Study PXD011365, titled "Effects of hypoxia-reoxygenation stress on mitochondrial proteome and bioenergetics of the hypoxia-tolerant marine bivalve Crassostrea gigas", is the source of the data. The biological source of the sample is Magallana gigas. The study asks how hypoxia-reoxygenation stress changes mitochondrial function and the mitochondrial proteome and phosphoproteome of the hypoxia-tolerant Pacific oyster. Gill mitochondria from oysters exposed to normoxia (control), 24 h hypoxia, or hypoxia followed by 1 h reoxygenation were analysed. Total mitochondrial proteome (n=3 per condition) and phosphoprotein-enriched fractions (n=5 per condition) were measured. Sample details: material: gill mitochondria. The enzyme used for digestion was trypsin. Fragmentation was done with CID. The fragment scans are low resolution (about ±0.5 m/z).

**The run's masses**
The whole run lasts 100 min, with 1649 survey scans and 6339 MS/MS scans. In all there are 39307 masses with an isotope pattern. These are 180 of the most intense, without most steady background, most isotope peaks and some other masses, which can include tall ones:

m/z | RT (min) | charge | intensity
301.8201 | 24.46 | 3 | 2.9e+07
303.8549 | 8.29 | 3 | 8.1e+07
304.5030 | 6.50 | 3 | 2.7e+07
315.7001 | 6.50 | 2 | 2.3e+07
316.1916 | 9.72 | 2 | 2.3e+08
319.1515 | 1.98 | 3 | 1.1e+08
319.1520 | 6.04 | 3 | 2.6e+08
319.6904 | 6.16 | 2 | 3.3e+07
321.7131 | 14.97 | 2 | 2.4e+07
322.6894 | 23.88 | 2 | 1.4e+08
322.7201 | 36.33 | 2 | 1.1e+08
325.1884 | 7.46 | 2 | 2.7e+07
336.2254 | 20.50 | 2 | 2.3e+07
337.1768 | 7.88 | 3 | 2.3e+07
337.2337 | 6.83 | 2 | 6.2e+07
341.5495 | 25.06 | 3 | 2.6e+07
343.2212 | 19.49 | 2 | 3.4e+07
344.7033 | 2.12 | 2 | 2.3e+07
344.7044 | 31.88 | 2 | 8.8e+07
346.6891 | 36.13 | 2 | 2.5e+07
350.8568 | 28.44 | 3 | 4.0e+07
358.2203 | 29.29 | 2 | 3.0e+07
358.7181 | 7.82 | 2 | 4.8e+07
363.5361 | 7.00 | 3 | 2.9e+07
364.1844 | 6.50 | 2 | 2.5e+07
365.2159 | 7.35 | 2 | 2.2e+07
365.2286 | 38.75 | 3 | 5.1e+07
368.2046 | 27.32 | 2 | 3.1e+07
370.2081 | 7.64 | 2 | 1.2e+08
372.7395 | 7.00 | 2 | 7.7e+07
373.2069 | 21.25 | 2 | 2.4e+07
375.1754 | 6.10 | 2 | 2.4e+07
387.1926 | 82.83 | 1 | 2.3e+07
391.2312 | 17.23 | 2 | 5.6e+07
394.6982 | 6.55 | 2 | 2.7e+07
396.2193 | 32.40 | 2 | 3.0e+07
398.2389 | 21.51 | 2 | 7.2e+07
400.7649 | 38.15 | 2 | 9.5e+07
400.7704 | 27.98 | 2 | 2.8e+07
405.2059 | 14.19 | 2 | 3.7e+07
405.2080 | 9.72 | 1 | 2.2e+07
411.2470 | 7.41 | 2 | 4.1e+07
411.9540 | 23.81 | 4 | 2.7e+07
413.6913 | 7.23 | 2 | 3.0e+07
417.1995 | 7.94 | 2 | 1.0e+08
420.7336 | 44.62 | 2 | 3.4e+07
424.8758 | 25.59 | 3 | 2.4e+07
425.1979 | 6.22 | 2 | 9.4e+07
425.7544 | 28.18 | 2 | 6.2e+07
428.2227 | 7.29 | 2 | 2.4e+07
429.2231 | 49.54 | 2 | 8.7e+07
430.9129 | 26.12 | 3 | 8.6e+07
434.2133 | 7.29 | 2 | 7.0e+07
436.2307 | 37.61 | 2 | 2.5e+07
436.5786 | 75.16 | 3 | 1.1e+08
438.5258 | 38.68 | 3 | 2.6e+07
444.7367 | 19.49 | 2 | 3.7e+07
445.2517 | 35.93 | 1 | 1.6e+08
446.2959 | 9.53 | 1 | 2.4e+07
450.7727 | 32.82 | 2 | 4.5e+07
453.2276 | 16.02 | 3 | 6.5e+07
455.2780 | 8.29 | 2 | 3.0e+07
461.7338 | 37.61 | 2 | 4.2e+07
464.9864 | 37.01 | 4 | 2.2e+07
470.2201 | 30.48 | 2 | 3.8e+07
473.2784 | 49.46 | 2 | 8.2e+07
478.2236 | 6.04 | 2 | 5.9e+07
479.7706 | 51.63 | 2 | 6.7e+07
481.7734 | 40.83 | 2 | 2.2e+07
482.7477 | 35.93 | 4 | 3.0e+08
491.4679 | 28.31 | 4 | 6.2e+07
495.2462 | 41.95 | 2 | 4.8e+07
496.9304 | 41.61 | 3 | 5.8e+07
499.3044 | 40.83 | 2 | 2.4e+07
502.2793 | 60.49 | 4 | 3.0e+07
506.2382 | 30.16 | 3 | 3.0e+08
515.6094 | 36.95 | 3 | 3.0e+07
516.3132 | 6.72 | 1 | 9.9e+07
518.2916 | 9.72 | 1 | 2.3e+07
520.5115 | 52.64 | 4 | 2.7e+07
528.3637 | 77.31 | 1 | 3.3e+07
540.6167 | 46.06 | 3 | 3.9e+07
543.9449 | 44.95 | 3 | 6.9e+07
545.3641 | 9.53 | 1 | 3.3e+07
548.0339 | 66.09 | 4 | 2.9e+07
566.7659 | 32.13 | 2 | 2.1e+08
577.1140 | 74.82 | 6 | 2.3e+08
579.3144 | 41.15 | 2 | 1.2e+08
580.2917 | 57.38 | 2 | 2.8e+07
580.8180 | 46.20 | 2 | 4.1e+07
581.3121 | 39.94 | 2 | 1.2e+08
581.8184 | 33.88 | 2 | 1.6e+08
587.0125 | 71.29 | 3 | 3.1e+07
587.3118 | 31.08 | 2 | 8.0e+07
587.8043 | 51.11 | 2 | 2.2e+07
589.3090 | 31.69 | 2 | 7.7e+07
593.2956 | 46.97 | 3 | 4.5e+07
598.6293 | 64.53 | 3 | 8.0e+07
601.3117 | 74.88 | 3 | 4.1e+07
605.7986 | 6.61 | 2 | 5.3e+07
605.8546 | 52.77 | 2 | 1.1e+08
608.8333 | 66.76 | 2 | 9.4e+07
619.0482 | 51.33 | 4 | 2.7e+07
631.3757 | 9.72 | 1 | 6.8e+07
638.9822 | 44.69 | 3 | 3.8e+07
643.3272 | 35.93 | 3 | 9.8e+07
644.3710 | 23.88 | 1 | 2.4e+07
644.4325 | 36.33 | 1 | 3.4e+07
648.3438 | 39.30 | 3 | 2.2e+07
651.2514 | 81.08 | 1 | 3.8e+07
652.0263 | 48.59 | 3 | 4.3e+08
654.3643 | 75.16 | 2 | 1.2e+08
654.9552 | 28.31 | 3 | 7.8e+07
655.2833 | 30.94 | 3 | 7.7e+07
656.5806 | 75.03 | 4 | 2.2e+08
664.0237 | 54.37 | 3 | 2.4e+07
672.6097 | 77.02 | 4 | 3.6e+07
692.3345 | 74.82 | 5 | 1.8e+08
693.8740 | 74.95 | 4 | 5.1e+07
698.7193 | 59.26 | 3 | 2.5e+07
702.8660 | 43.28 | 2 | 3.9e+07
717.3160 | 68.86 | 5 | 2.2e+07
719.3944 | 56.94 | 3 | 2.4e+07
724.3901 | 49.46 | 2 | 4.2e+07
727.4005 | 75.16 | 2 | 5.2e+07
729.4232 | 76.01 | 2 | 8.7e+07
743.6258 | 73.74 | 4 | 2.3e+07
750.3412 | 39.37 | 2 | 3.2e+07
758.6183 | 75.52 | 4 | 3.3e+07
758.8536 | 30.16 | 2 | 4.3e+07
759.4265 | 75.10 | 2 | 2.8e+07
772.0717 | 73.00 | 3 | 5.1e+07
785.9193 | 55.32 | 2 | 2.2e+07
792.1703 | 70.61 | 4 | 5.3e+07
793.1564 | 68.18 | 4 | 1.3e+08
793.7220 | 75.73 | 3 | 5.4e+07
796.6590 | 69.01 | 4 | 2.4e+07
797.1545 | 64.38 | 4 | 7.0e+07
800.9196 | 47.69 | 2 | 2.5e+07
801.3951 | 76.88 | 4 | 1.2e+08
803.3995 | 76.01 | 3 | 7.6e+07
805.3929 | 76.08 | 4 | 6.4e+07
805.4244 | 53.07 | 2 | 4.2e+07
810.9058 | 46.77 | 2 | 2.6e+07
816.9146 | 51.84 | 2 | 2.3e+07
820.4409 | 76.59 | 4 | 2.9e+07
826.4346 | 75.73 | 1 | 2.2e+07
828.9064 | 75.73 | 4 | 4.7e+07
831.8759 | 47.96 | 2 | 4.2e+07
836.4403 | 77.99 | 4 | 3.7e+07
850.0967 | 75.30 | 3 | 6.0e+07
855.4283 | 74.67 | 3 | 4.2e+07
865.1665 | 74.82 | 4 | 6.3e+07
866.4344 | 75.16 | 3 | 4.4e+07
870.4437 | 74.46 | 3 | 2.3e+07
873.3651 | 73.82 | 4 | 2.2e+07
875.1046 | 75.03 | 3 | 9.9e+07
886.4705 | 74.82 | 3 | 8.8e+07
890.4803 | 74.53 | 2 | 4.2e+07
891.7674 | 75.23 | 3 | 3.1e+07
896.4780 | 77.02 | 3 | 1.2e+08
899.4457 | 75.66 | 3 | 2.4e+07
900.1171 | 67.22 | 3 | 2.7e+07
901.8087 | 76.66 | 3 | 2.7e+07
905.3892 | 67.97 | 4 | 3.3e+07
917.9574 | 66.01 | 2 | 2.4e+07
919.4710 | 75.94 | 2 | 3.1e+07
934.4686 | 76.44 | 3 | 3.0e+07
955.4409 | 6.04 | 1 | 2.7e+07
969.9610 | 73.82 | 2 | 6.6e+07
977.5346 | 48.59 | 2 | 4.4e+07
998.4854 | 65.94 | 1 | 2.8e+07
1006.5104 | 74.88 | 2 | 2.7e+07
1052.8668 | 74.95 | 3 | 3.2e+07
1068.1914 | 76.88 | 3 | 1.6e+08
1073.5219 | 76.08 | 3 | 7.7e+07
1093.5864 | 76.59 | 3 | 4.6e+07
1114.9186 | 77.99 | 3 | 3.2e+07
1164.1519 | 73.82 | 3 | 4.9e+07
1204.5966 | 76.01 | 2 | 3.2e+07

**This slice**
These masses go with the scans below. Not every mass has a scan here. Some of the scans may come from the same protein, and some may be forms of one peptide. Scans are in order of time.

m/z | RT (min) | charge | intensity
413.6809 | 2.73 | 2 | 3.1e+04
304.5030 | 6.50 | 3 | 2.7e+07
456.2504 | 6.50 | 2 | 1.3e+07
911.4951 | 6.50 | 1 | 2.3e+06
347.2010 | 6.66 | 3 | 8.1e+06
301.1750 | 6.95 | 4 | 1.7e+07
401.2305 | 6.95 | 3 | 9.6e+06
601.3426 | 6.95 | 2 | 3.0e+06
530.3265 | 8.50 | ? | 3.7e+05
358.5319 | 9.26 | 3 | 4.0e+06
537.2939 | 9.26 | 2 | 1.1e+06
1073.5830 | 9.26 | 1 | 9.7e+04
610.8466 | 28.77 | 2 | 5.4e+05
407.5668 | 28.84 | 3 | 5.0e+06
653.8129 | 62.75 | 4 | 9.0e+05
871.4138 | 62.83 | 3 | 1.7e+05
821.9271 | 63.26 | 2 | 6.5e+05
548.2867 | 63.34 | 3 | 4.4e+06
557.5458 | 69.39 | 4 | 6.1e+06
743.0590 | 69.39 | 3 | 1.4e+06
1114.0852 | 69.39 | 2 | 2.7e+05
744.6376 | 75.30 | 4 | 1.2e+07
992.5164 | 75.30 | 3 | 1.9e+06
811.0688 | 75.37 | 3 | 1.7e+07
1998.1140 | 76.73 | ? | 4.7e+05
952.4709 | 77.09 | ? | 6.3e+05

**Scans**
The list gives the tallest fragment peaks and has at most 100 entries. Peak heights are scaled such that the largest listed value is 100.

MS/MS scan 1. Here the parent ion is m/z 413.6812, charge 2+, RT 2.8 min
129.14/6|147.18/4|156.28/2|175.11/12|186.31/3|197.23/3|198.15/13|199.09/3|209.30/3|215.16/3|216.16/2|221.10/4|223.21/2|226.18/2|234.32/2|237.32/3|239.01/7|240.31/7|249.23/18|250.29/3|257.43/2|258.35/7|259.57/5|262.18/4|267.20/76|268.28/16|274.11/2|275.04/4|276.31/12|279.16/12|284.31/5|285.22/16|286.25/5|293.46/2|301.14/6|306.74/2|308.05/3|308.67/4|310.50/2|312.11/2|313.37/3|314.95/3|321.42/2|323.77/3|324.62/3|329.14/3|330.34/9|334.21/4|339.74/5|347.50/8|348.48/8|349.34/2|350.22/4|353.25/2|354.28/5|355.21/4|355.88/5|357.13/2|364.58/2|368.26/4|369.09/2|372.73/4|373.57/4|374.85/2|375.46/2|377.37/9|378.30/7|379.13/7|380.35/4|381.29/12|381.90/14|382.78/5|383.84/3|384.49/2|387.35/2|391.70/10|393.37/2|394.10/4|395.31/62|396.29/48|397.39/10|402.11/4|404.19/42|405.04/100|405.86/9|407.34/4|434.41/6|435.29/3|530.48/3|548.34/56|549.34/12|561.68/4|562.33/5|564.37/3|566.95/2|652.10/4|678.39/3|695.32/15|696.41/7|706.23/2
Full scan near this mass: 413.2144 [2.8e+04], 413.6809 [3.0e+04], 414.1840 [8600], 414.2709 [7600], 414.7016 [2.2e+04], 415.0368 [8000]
Possible peptides:
* MM(ox)NSTAR | low
Protein: Cilia- and flagella-associated protein 126 (CGI_10008200, K1QNJ1, Magallana gigas), if the peptide is right
Peak annotations: y1 at 175.11, b2 at 279.16, precursor-H2O²⁺ at 405.04, y5 at 548.34, y5 M+1 at 549.34, y6 at 695.32, y6 M+1 at 696.41

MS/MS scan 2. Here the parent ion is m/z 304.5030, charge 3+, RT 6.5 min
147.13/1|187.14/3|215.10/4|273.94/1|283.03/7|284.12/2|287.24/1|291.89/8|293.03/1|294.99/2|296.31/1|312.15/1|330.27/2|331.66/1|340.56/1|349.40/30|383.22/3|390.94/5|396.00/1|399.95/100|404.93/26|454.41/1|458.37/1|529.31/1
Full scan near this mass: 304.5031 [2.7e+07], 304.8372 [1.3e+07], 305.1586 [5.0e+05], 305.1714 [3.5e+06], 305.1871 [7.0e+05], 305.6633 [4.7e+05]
Possible peptides:
* ITDQAVHK | very high
Protein: RRM domain-containing protein (A0A8W8HST6, Magallana gigas)
Peak annotations: a2 at 187.14, b2 at 215.10, y5²⁺ at 291.89, y6²⁺ at 349.40, y7-H2O²⁺ at 390.94, y7²⁺ at 399.95

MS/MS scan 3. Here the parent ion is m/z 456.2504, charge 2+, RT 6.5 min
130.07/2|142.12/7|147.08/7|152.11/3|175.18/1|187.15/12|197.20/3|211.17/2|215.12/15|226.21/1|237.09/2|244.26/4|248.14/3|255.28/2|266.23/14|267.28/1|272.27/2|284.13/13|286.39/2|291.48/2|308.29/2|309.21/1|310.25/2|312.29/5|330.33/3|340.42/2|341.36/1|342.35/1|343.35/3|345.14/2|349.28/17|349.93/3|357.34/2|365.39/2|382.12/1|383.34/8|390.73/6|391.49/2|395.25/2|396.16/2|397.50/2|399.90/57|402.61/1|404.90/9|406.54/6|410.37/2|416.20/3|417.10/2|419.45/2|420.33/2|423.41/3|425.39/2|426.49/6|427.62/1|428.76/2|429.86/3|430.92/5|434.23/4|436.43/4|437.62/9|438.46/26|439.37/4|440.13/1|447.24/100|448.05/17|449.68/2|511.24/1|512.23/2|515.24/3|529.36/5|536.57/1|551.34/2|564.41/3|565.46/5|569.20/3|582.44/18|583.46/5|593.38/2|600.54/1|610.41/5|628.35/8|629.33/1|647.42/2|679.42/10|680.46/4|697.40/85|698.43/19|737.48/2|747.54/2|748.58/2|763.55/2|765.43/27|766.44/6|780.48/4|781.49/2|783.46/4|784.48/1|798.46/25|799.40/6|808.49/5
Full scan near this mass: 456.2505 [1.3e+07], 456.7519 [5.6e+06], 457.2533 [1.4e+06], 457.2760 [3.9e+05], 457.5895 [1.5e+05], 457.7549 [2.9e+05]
The same neutral mass as scan 2, at another charge and at about the same time. Shared peaks include scan 2's b2, y6²⁺ and y7²⁺.
Possible peptides:
* ITDQAVHK | very high
Protein: RRM domain-containing protein (A0A8W8HST6, Magallana gigas)
Peak annotations: y1 at 147.08, a2 at 187.15, b2-H2O at 197.20, b2 at 215.12, y2-H2O at 266.23, y2 at 284.13, b3-H2O at 312.29, b3 at 330.33, y6²⁺ at 349.28, y3 at 383.34, y7²⁺ at 399.90, precursor-H2O²⁺ at 447.24, b5 at 529.36, y5 at 582.44, y5 M+1 at 583.46, b6-H2O at 610.41, b6 at 628.35, b6 M+1 at 629.33, y6-H2O at 679.42, y6 at 697.40, y6 M+1 at 698.43, b7 at 765.43, b7 M+1 at 766.44, y7-H2O at 780.48, y7 at 798.46, y7 M+1 at 799.40

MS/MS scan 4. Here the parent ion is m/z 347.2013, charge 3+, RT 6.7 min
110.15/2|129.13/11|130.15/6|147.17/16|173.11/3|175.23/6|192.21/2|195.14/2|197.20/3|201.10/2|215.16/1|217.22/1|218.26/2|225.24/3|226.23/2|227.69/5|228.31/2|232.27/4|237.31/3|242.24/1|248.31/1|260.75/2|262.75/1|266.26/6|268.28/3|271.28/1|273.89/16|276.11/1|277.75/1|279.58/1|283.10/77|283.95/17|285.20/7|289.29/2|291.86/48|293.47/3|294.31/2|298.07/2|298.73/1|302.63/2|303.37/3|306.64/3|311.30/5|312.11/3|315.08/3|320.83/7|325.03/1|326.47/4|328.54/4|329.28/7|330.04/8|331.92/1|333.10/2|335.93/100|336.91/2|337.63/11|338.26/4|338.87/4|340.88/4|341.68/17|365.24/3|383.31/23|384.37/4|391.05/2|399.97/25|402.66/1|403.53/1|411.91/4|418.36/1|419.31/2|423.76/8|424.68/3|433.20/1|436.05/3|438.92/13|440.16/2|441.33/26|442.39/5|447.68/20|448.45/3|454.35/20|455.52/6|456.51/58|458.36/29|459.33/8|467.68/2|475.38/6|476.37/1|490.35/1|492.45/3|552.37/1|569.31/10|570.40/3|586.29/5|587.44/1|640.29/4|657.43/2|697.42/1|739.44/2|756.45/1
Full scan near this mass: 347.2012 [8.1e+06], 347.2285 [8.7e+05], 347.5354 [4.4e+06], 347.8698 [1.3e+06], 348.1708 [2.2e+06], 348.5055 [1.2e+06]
Against scan 3, this peptide measures about 128.10 Da heavier. Recurring here: scan 3's y1, y3 and y7²⁺. Shifted by that mass: that scan's b3 to 458.36 (b4 here).
Possible peptides:
* KITDQAVHK | very high
Protein: RRM domain-containing protein (A0A8W8HST6, Magallana gigas)
Peak annotations: y1-H2O at 129.13, y1 at 147.17, b2-NH3 at 225.24, y2-H2O at 266.26, y5²⁺ at 291.86, b6²⁺ at 329.28, y3-H2O at 365.24, y3 at 383.31, y3 M+1 at 384.37, y7²⁺ at 399.97, b4-NH3 at 441.33, b4-NH3 M+1 at 442.39, y4 at 454.35, y4 M+1 at 455.52, y8²⁺ at 456.51, b4 at 458.36, b4 M+1 at 459.33, b5-NH3 at 569.31, b5-NH3 M+1 at 570.40, b5 at 586.29, b5 M+1 at 587.44

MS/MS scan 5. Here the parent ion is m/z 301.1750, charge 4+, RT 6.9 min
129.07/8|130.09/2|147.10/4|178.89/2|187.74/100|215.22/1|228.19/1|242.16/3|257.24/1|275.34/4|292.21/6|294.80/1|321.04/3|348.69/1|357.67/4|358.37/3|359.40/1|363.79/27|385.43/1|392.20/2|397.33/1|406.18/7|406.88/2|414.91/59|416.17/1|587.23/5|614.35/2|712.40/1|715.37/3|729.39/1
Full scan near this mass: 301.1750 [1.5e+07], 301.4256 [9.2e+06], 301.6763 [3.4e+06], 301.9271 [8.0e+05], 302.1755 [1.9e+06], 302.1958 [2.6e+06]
Possible peptides:
* IKDQEVDVKK | very high
Protein: RRM domain-containing protein (A0A8W8HST6, Magallana gigas)
Peak annotations: y1-H2O at 129.07, y1 at 147.10, y3²⁺ at 187.74, b2 at 242.16, y2 at 275.34, y8³⁺ at 321.04, y9³⁺ at 363.79, b7²⁺ at 414.91, b5 at 614.35

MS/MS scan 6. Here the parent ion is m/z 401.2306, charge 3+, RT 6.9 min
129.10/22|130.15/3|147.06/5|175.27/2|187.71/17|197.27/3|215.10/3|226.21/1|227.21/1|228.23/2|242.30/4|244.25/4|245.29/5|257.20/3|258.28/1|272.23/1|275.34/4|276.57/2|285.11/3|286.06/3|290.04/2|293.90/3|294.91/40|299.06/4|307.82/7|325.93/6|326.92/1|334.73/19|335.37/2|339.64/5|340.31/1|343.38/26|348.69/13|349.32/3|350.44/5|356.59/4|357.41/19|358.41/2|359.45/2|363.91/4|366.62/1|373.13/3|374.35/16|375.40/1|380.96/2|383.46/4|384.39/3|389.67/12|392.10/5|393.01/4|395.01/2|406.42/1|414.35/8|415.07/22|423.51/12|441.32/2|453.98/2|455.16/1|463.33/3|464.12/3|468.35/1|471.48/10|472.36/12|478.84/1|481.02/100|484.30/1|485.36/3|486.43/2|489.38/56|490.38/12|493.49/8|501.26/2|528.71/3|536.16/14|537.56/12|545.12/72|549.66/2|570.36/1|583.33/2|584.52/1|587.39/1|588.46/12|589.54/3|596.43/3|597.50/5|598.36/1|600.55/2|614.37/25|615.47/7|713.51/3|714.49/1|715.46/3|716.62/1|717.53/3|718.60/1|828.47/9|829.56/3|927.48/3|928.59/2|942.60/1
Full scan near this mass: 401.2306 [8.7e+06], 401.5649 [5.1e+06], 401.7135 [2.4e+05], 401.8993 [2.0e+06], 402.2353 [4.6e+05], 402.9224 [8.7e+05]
The same neutral mass as scan 5, in a different charge state and at about the same time. Recurring here: that scan's b2, b5, b7²⁺, y2 and y3²⁺.
Possible peptides:
* IKDQEVDVKK | very high
Protein: RRM domain-containing protein (A0A8W8HST6, Magallana gigas)
Peak annotations: y1-H2O at 129.10, y3²⁺ at 187.71, b2 at 242.30, y2 at 275.34, y5²⁺ at 294.91, b5²⁺ at 307.82, b6²⁺ or b3 at 357.41, y3 at 374.35, y3 M+1 at 375.40, b7²⁺ at 415.07, y7²⁺ at 423.51, y8²⁺ at 481.02, b4 at 485.36, y4 at 489.38, y4 M+1 at 490.38, y9²⁺ at 545.12, y5 at 588.46, y5 M+1 at 589.54, b5 at 614.37, b5 M+1 at 615.47, b6 at 713.51, b6 M+1 at 714.49, y6 at 717.53, y6 M+1 at 718.60, b7 at 828.47, b7 M+1 at 829.56, b8 at 927.48, b8 M+1 at 928.59

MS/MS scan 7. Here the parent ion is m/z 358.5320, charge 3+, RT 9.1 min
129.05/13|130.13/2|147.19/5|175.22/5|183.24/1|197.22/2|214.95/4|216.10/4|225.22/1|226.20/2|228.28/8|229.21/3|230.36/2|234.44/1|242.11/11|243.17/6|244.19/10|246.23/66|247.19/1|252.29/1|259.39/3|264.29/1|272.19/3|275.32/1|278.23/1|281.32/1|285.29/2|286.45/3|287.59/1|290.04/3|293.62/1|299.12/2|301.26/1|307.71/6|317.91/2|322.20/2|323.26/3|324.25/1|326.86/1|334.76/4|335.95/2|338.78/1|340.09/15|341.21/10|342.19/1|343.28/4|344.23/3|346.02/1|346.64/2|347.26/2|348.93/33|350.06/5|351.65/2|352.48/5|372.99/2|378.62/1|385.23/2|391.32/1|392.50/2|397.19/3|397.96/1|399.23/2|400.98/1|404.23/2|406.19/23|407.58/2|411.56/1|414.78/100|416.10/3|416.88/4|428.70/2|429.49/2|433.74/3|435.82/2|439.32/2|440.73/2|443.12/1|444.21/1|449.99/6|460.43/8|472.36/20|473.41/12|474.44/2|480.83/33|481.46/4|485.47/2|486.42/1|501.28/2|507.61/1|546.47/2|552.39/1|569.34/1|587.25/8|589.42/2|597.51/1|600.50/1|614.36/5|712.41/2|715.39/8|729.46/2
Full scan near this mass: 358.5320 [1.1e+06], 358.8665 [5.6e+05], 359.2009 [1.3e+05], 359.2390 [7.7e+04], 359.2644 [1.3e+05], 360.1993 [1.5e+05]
Relative to scan 6, this peptide measures about 128.10 Da lighter. Shared peaks include scan 6's b2, b5, b5²⁺ and b7²⁺. Moved by the same mass, divided by the ion's charge: scan 6's y2 to 147.19 (y1 here), y3 to 246.23 (y2 here), y5 to 460.43 (y4 here), y8²⁺ to 416.88 (y7²⁺ here), y9²⁺ to 480.83 (y8²⁺ here).
Possible peptides:
* IKDQEVDVK | very high
Protein: RRM domain-containing protein (A0A8W8HST6, Magallana gigas)
Peak annotations: y1-H2O at 129.05, y1 at 147.19, b2 at 242.11, y2 at 246.23, b5²⁺ at 307.71, y3-H2O at 343.28, b7-H2O²⁺ or b7-NH3²⁺ at 406.19, b7²⁺ at 414.78, y7²⁺ at 416.88, y4 at 460.43, y8²⁺ at 480.83, b5 at 614.36

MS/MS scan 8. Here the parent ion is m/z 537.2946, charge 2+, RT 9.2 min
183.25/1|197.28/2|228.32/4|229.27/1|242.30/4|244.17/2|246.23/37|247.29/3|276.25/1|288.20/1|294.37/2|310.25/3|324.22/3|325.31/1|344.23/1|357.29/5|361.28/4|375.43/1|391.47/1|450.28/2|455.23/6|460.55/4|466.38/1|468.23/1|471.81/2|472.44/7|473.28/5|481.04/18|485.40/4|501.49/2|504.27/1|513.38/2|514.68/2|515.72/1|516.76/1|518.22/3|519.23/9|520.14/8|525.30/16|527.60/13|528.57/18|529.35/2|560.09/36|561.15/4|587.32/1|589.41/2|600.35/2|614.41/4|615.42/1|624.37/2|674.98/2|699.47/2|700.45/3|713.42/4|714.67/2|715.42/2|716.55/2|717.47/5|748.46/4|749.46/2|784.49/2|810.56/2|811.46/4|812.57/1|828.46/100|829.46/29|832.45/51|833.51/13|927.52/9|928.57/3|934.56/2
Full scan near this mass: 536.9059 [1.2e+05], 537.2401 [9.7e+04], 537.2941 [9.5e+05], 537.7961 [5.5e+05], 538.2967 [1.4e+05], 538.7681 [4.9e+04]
Same neutral mass as scan 7, in a different charge state and at about the same time. Recurring here: that scan's b2, b5, y2 and y8²⁺.
Possible peptides:
* IKDQEVDVK | very high
Protein: RRM domain-containing protein (A0A8W8HST6, Magallana gigas)
Peak annotations: y2-H2O at 228.32, b2 at 242.30, y2 at 246.23, b3 at 357.29, y3 at 361.28, y8²⁺ at 481.04, b4 at 485.40, precursor-H2O²⁺ at 528.57, y5 at 589.41, b5 at 614.41, b5 M+1 at 615.42, y6-H2O at 699.47, y6-NH3 at 700.45, b6 at 713.42, y6 at 717.47, b7-H2O at 810.56, b7-NH3 at 811.46, b7-NH3 M+1 at 812.57, b7 at 828.46, b7 M+1 at 829.46, y7 at 832.45, y7 M+1 at 833.51, b8 at 927.52, b8 M+1 at 928.57

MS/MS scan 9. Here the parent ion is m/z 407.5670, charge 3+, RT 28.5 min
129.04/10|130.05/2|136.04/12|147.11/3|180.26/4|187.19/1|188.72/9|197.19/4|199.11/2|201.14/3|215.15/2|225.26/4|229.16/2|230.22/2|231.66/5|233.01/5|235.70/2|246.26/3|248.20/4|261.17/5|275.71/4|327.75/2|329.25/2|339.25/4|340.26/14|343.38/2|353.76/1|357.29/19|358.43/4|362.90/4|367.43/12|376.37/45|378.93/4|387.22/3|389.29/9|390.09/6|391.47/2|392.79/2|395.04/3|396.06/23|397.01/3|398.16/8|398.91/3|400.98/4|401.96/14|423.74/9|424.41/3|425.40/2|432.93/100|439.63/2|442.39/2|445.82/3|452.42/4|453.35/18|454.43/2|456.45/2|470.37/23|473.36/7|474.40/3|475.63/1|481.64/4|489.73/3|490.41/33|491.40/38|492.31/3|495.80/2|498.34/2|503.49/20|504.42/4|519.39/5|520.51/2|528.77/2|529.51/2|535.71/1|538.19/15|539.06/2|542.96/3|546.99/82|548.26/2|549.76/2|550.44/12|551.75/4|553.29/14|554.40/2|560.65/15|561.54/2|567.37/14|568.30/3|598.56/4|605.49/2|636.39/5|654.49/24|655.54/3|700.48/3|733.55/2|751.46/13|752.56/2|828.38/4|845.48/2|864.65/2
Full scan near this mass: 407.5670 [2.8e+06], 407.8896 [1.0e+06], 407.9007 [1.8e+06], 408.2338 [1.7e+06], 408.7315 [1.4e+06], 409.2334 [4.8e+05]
Possible peptides:
* KIDLPYDKTK | very high
Protein: RRM domain-containing protein (A0A8W8HST6, Magallana gigas)
Peak annotations: imm. Y at 136.04, y1 at 147.11, y3²⁺ at 188.72, b2-NH3 at 225.26, y2-H2O at 230.22, y2 at 248.20, y5²⁺ at 327.75, a3 at 329.25, b3-H2O at 339.25, b3-NH3 at 340.26, b3 at 357.29, b3 M+1 at 358.43, y6-H2O²⁺ at 367.43, y3 at 376.37, precursor-H2O³⁺ at 401.96, y7²⁺ at 432.93, b4-NH3 at 453.35, b4-NH3 M+1 at 454.43, b4 at 470.37, y4-H2O at 473.36, y8²⁺ at 490.41, y4 at 491.40, y4 M+1 at 492.31, b9²⁺ or y9-H2O²⁺ at 538.19, y9²⁺ at 546.99, b5-NH3 at 550.44, b5 at 567.37, b5 M+1 at 568.30, y5 at 654.49, y5 M+1 at 655.54, y6 at 751.46, y6 M+1 at 752.56, b7 at 845.48

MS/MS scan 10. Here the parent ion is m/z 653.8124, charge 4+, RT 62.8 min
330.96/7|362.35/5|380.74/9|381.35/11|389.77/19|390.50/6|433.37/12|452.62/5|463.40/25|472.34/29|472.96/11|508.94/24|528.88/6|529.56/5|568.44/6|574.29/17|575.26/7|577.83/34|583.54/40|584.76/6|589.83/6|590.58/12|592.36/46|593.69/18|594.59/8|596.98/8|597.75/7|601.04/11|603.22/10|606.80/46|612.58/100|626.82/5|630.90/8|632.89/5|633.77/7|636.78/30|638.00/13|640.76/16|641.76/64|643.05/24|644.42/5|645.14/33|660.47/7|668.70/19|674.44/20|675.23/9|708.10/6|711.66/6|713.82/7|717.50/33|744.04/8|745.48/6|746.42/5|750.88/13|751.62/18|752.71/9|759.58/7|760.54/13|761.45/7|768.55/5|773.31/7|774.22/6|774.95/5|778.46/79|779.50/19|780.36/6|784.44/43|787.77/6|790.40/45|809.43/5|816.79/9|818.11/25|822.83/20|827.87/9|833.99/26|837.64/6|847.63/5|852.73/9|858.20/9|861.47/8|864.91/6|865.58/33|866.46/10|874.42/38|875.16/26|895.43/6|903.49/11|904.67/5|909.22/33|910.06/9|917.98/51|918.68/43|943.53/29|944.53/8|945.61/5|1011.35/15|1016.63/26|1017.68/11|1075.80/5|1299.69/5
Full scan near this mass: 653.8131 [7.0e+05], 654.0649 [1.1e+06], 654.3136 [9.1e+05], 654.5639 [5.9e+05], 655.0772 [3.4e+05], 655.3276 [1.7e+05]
Possible peptides:
* IMDDDDDRKIFVGNLSWETSQK | very high
Protein: RRM domain-containing protein (A0A8W8HST6, Magallana gigas)
Peak annotations: y3 at 362.35, y6²⁺ at 389.77, y7²⁺ at 433.37, y4 at 463.40, y5-H2O at 574.29, y5-H2O M+1 at 575.26, b15³⁺ at 583.54, y5 at 592.36, b16³⁺ at 612.58, b18³⁺ at 717.50, y6 at 778.46, y6 M+1 at 779.50, y20³⁺ at 790.40, b14²⁺ at 818.11, y21³⁺ at 833.99, y7 at 865.58, y7 M+1 at 866.46, b15²⁺ at 874.42, b16-H2O²⁺ at 909.22, b16²⁺ at 917.98, b17²⁺ at 1011.35

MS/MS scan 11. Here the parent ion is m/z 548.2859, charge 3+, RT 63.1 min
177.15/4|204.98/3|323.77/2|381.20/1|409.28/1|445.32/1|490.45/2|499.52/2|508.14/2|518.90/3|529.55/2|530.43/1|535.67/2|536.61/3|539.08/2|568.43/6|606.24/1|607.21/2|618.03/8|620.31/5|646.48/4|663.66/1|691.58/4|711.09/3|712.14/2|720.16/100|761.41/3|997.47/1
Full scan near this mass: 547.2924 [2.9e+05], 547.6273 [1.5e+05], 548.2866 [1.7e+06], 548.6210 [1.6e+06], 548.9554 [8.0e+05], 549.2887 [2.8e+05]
Possible peptides:
* GFGFVVFKDPSTVDK | very high
Protein: RRM domain-containing protein (A0A8W8HST6, Magallana gigas)
Peak annotations: a2 at 177.15, b2 at 204.98, y6²⁺ at 323.77, b5 at 508.14, y9²⁺ at 518.90, y10²⁺ at 568.43, b6 at 607.21, y11²⁺ at 618.03, y13²⁺ at 720.16, y7 at 761.41, b9 at 997.47

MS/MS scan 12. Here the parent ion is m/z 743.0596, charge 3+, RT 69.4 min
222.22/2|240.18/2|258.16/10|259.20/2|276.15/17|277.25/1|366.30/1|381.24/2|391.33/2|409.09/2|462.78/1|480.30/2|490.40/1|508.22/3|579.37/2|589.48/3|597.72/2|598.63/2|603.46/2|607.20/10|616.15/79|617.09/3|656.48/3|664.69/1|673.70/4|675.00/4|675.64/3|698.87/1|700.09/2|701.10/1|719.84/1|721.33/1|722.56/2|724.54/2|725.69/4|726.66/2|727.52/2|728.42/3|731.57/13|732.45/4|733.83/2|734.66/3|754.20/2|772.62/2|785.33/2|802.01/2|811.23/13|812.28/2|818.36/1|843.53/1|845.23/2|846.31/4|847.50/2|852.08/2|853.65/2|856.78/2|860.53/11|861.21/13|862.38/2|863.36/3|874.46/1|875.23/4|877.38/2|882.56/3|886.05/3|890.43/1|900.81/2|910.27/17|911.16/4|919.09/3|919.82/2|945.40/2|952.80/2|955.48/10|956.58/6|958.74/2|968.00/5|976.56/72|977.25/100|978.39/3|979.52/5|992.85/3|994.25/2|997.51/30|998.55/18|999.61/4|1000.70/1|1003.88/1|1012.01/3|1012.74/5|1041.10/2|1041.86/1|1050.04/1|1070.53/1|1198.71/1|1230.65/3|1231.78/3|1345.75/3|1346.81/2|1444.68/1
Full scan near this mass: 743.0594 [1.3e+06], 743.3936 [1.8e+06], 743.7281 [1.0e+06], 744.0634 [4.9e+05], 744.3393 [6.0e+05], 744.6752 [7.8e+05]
Relative to scan 11, the neutral mass is about 584.32 Da heavier. Recurring here: scan 11's b5 and b9. Shifted by that mass, divided by the ion's charge: that scan's y6²⁺ to 616.15 (y11²⁺ here), y7 to 1345.75 (y12 here), y9²⁺ to 811.23 (y14²⁺ here), y10²⁺ to 860.53 (y15²⁺ here), y13²⁺ to 1012.01 (y18²⁺ here).
Possible peptides:
* GFGFVVFKDPSTVDKVLDEK | very high
Protein: RRM domain-containing protein (A0A8W8HST6, Magallana gigas)
Peak annotations: y2-H2O at 258.16, y2 at 276.15, a5 at 480.30, b5 at 508.22, y11²⁺ at 616.15, y6 at 731.57, y6 M+1 at 732.45, y14²⁺ at 811.23, y7 at 846.31, y7 M+1 at 847.50, y15²⁺ at 860.53, b8 at 882.56, y16²⁺ or b17-H2O²⁺ at 910.27, b17²⁺ at 919.09, y8 at 945.40, b18²⁺ at 976.56, b9-H2O at 979.52, b9 at 997.51, b9 M+1 at 998.55, y18²⁺ at 1012.01, y11 at 1230.65, y11 M+1 at 1231.78, y12 at 1345.75, y12 M+1 at 1346.81

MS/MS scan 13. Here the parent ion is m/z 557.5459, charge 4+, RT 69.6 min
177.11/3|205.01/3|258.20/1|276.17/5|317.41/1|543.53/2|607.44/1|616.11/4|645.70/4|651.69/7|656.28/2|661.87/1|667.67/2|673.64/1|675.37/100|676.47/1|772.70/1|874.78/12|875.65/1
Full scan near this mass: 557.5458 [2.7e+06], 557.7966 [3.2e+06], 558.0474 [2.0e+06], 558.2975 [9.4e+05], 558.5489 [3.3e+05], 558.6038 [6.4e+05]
Possible peptides:
* GFGFVVFKDPSTVDKVLDEK | high
Protein: RRM domain-containing protein (A0A8W8HST6, Magallana gigas)
Peak annotations: a2 at 177.11, b2 at 205.01, y2 at 276.17, y11²⁺ at 616.11, b18³⁺ at 651.69, y17³⁺ at 656.28, y18³⁺ at 675.37

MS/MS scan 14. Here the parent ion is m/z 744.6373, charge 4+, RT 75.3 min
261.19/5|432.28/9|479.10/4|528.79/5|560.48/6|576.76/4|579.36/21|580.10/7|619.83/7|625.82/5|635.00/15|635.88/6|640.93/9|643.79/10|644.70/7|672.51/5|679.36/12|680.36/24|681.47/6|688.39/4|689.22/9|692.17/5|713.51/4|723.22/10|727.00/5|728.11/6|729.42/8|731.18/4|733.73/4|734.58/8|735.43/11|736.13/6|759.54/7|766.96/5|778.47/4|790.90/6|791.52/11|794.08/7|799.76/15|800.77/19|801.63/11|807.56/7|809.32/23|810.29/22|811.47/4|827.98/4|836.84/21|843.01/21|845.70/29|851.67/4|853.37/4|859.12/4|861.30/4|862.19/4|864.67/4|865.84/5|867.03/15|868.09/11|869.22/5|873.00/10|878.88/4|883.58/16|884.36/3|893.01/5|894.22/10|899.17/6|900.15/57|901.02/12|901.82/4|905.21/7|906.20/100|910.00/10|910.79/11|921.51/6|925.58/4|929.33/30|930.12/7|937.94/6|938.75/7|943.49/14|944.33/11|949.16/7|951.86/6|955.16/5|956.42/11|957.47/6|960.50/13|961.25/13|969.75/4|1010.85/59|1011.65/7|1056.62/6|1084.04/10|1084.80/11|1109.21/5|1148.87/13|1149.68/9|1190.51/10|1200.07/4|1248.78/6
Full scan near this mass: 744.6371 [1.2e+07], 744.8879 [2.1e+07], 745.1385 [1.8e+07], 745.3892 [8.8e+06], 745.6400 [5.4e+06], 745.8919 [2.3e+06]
Possible peptides:
* IFVGKVDPSLTEAEIKEYFETFGEVK | very high
Protein: RRM domain-containing protein (A0A8W8HST6, Magallana gigas)
Peak annotations: b2 at 261.19, y4 at 432.28, y5 at 579.36, y16³⁺ at 640.93, b12²⁺ at 643.79, b13²⁺ at 679.36, y6 at 680.36, y6 M+1 at 681.47, b19³⁺ at 723.22, b7 at 759.54, b15-H2O²⁺ or y7-H2O at 791.52, y7 at 809.32, y14²⁺ at 845.70, y23³⁺ at 873.00, y24³⁺ at 906.20, y15²⁺ at 910.00, b17²⁺ at 929.33, b9 at 943.49, y8 at 956.42, y8 M+1 at 957.47, y16²⁺ at 960.50, b18²⁺ at 1010.85, b10 at 1056.62, b19²⁺ at 1084.04, y19²⁺ at 1109.21, b20²⁺ at 1148.87

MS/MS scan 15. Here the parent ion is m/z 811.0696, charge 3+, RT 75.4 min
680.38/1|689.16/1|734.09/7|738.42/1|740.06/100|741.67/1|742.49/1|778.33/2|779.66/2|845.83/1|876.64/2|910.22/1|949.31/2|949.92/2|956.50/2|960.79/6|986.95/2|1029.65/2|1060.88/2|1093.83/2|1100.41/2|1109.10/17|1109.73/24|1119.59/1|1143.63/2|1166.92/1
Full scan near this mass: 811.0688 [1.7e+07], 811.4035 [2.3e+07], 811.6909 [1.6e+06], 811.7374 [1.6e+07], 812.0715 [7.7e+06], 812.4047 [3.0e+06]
Compared with scan 14, this peptide measures about 544.33 Da lighter. Recurring here: that scan's y8, y16²⁺ and y19²⁺.
Possible peptides:
* VDPSLTEAEIKEYFETFGEVK | very high
Protein: RRM domain-containing protein (A0A8W8HST6, Magallana gigas)
Peak annotations: y19³⁺ at 740.06, y20³⁺ at 778.33, y8 at 956.50, y16²⁺ at 960.79, y19²⁺ at 1109.10

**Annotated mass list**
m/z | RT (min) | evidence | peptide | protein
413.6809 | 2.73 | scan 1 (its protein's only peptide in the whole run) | MM(ox)NSTAR (only a guess) | Cilia- and flagella-associated protein 126 (K1QNJ1), if the peptide is right (rests on one peptide)
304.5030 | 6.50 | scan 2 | ITDQAVHK | RRM domain-containing protein (A0A8W8HST6)
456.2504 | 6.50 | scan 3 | ITDQAVHK | RRM domain-containing protein (A0A8W8HST6)
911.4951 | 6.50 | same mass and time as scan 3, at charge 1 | ITDQAVHK | RRM domain-containing protein (A0A8W8HST6)
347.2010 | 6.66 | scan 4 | KITDQAVHK | RRM domain-containing protein (A0A8W8HST6)
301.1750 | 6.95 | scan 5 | IKDQEVDVKK | RRM domain-containing protein (A0A8W8HST6)
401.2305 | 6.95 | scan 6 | IKDQEVDVKK | RRM domain-containing protein (A0A8W8HST6)
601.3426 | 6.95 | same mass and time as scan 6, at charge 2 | IKDQEVDVKK | RRM domain-containing protein (A0A8W8HST6)
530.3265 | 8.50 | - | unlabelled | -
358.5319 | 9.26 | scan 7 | IKDQEVDVK | RRM domain-containing protein (A0A8W8HST6)
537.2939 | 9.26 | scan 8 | IKDQEVDVK | RRM domain-containing protein (A0A8W8HST6)
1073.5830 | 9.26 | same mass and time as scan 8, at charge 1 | IKDQEVDVK | RRM domain-containing protein (A0A8W8HST6)
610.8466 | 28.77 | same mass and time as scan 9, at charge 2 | KIDLPYDKTK | RRM domain-containing protein (A0A8W8HST6)
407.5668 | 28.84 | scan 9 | KIDLPYDKTK | RRM domain-containing protein (A0A8W8HST6)
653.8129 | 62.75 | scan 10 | IMDDDDDRKIFVGNLSWETSQK | RRM domain-containing protein (A0A8W8HST6)
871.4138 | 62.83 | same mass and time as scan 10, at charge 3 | IMDDDDDRKIFVGNLSWETSQK | RRM domain-containing protein (A0A8W8HST6)
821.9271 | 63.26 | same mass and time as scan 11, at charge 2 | GFGFVVFKDPSTVDK | RRM domain-containing protein (A0A8W8HST6)
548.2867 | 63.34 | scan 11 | GFGFVVFKDPSTVDK | RRM domain-containing protein (A0A8W8HST6)
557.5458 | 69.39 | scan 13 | GFGFVVFKDPSTVDKVLDEK | RRM domain-containing protein (A0A8W8HST6)
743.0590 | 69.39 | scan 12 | GFGFVVFKDPSTVDKVLDEK | RRM domain-containing protein (A0A8W8HST6)
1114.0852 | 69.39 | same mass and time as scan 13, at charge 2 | GFGFVVFKDPSTVDKVLDEK | RRM domain-containing protein (A0A8W8HST6)
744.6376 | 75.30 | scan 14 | IFVGKVDPSLTEAEIKEYFETFGEVK | RRM domain-containing protein (A0A8W8HST6)
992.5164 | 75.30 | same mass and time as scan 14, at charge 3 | IFVGKVDPSLTEAEIKEYFETFGEVK | RRM domain-containing protein (A0A8W8HST6)
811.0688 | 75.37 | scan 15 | VDPSLTEAEIKEYFETFGEVK | RRM domain-containing protein (A0A8W8HST6)
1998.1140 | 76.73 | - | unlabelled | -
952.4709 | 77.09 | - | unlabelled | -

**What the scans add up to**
- Scans 2, 3, 4, 5, 6, 7, 8, 9, 10, 11, 12, 13, 14 and 15: 10 peptides of RRM domain-containing protein (A0A8W8HST6, Magallana gigas). These scans cover residues 51-72, 100-119, 145-180 and 199-217 of its 320 residues.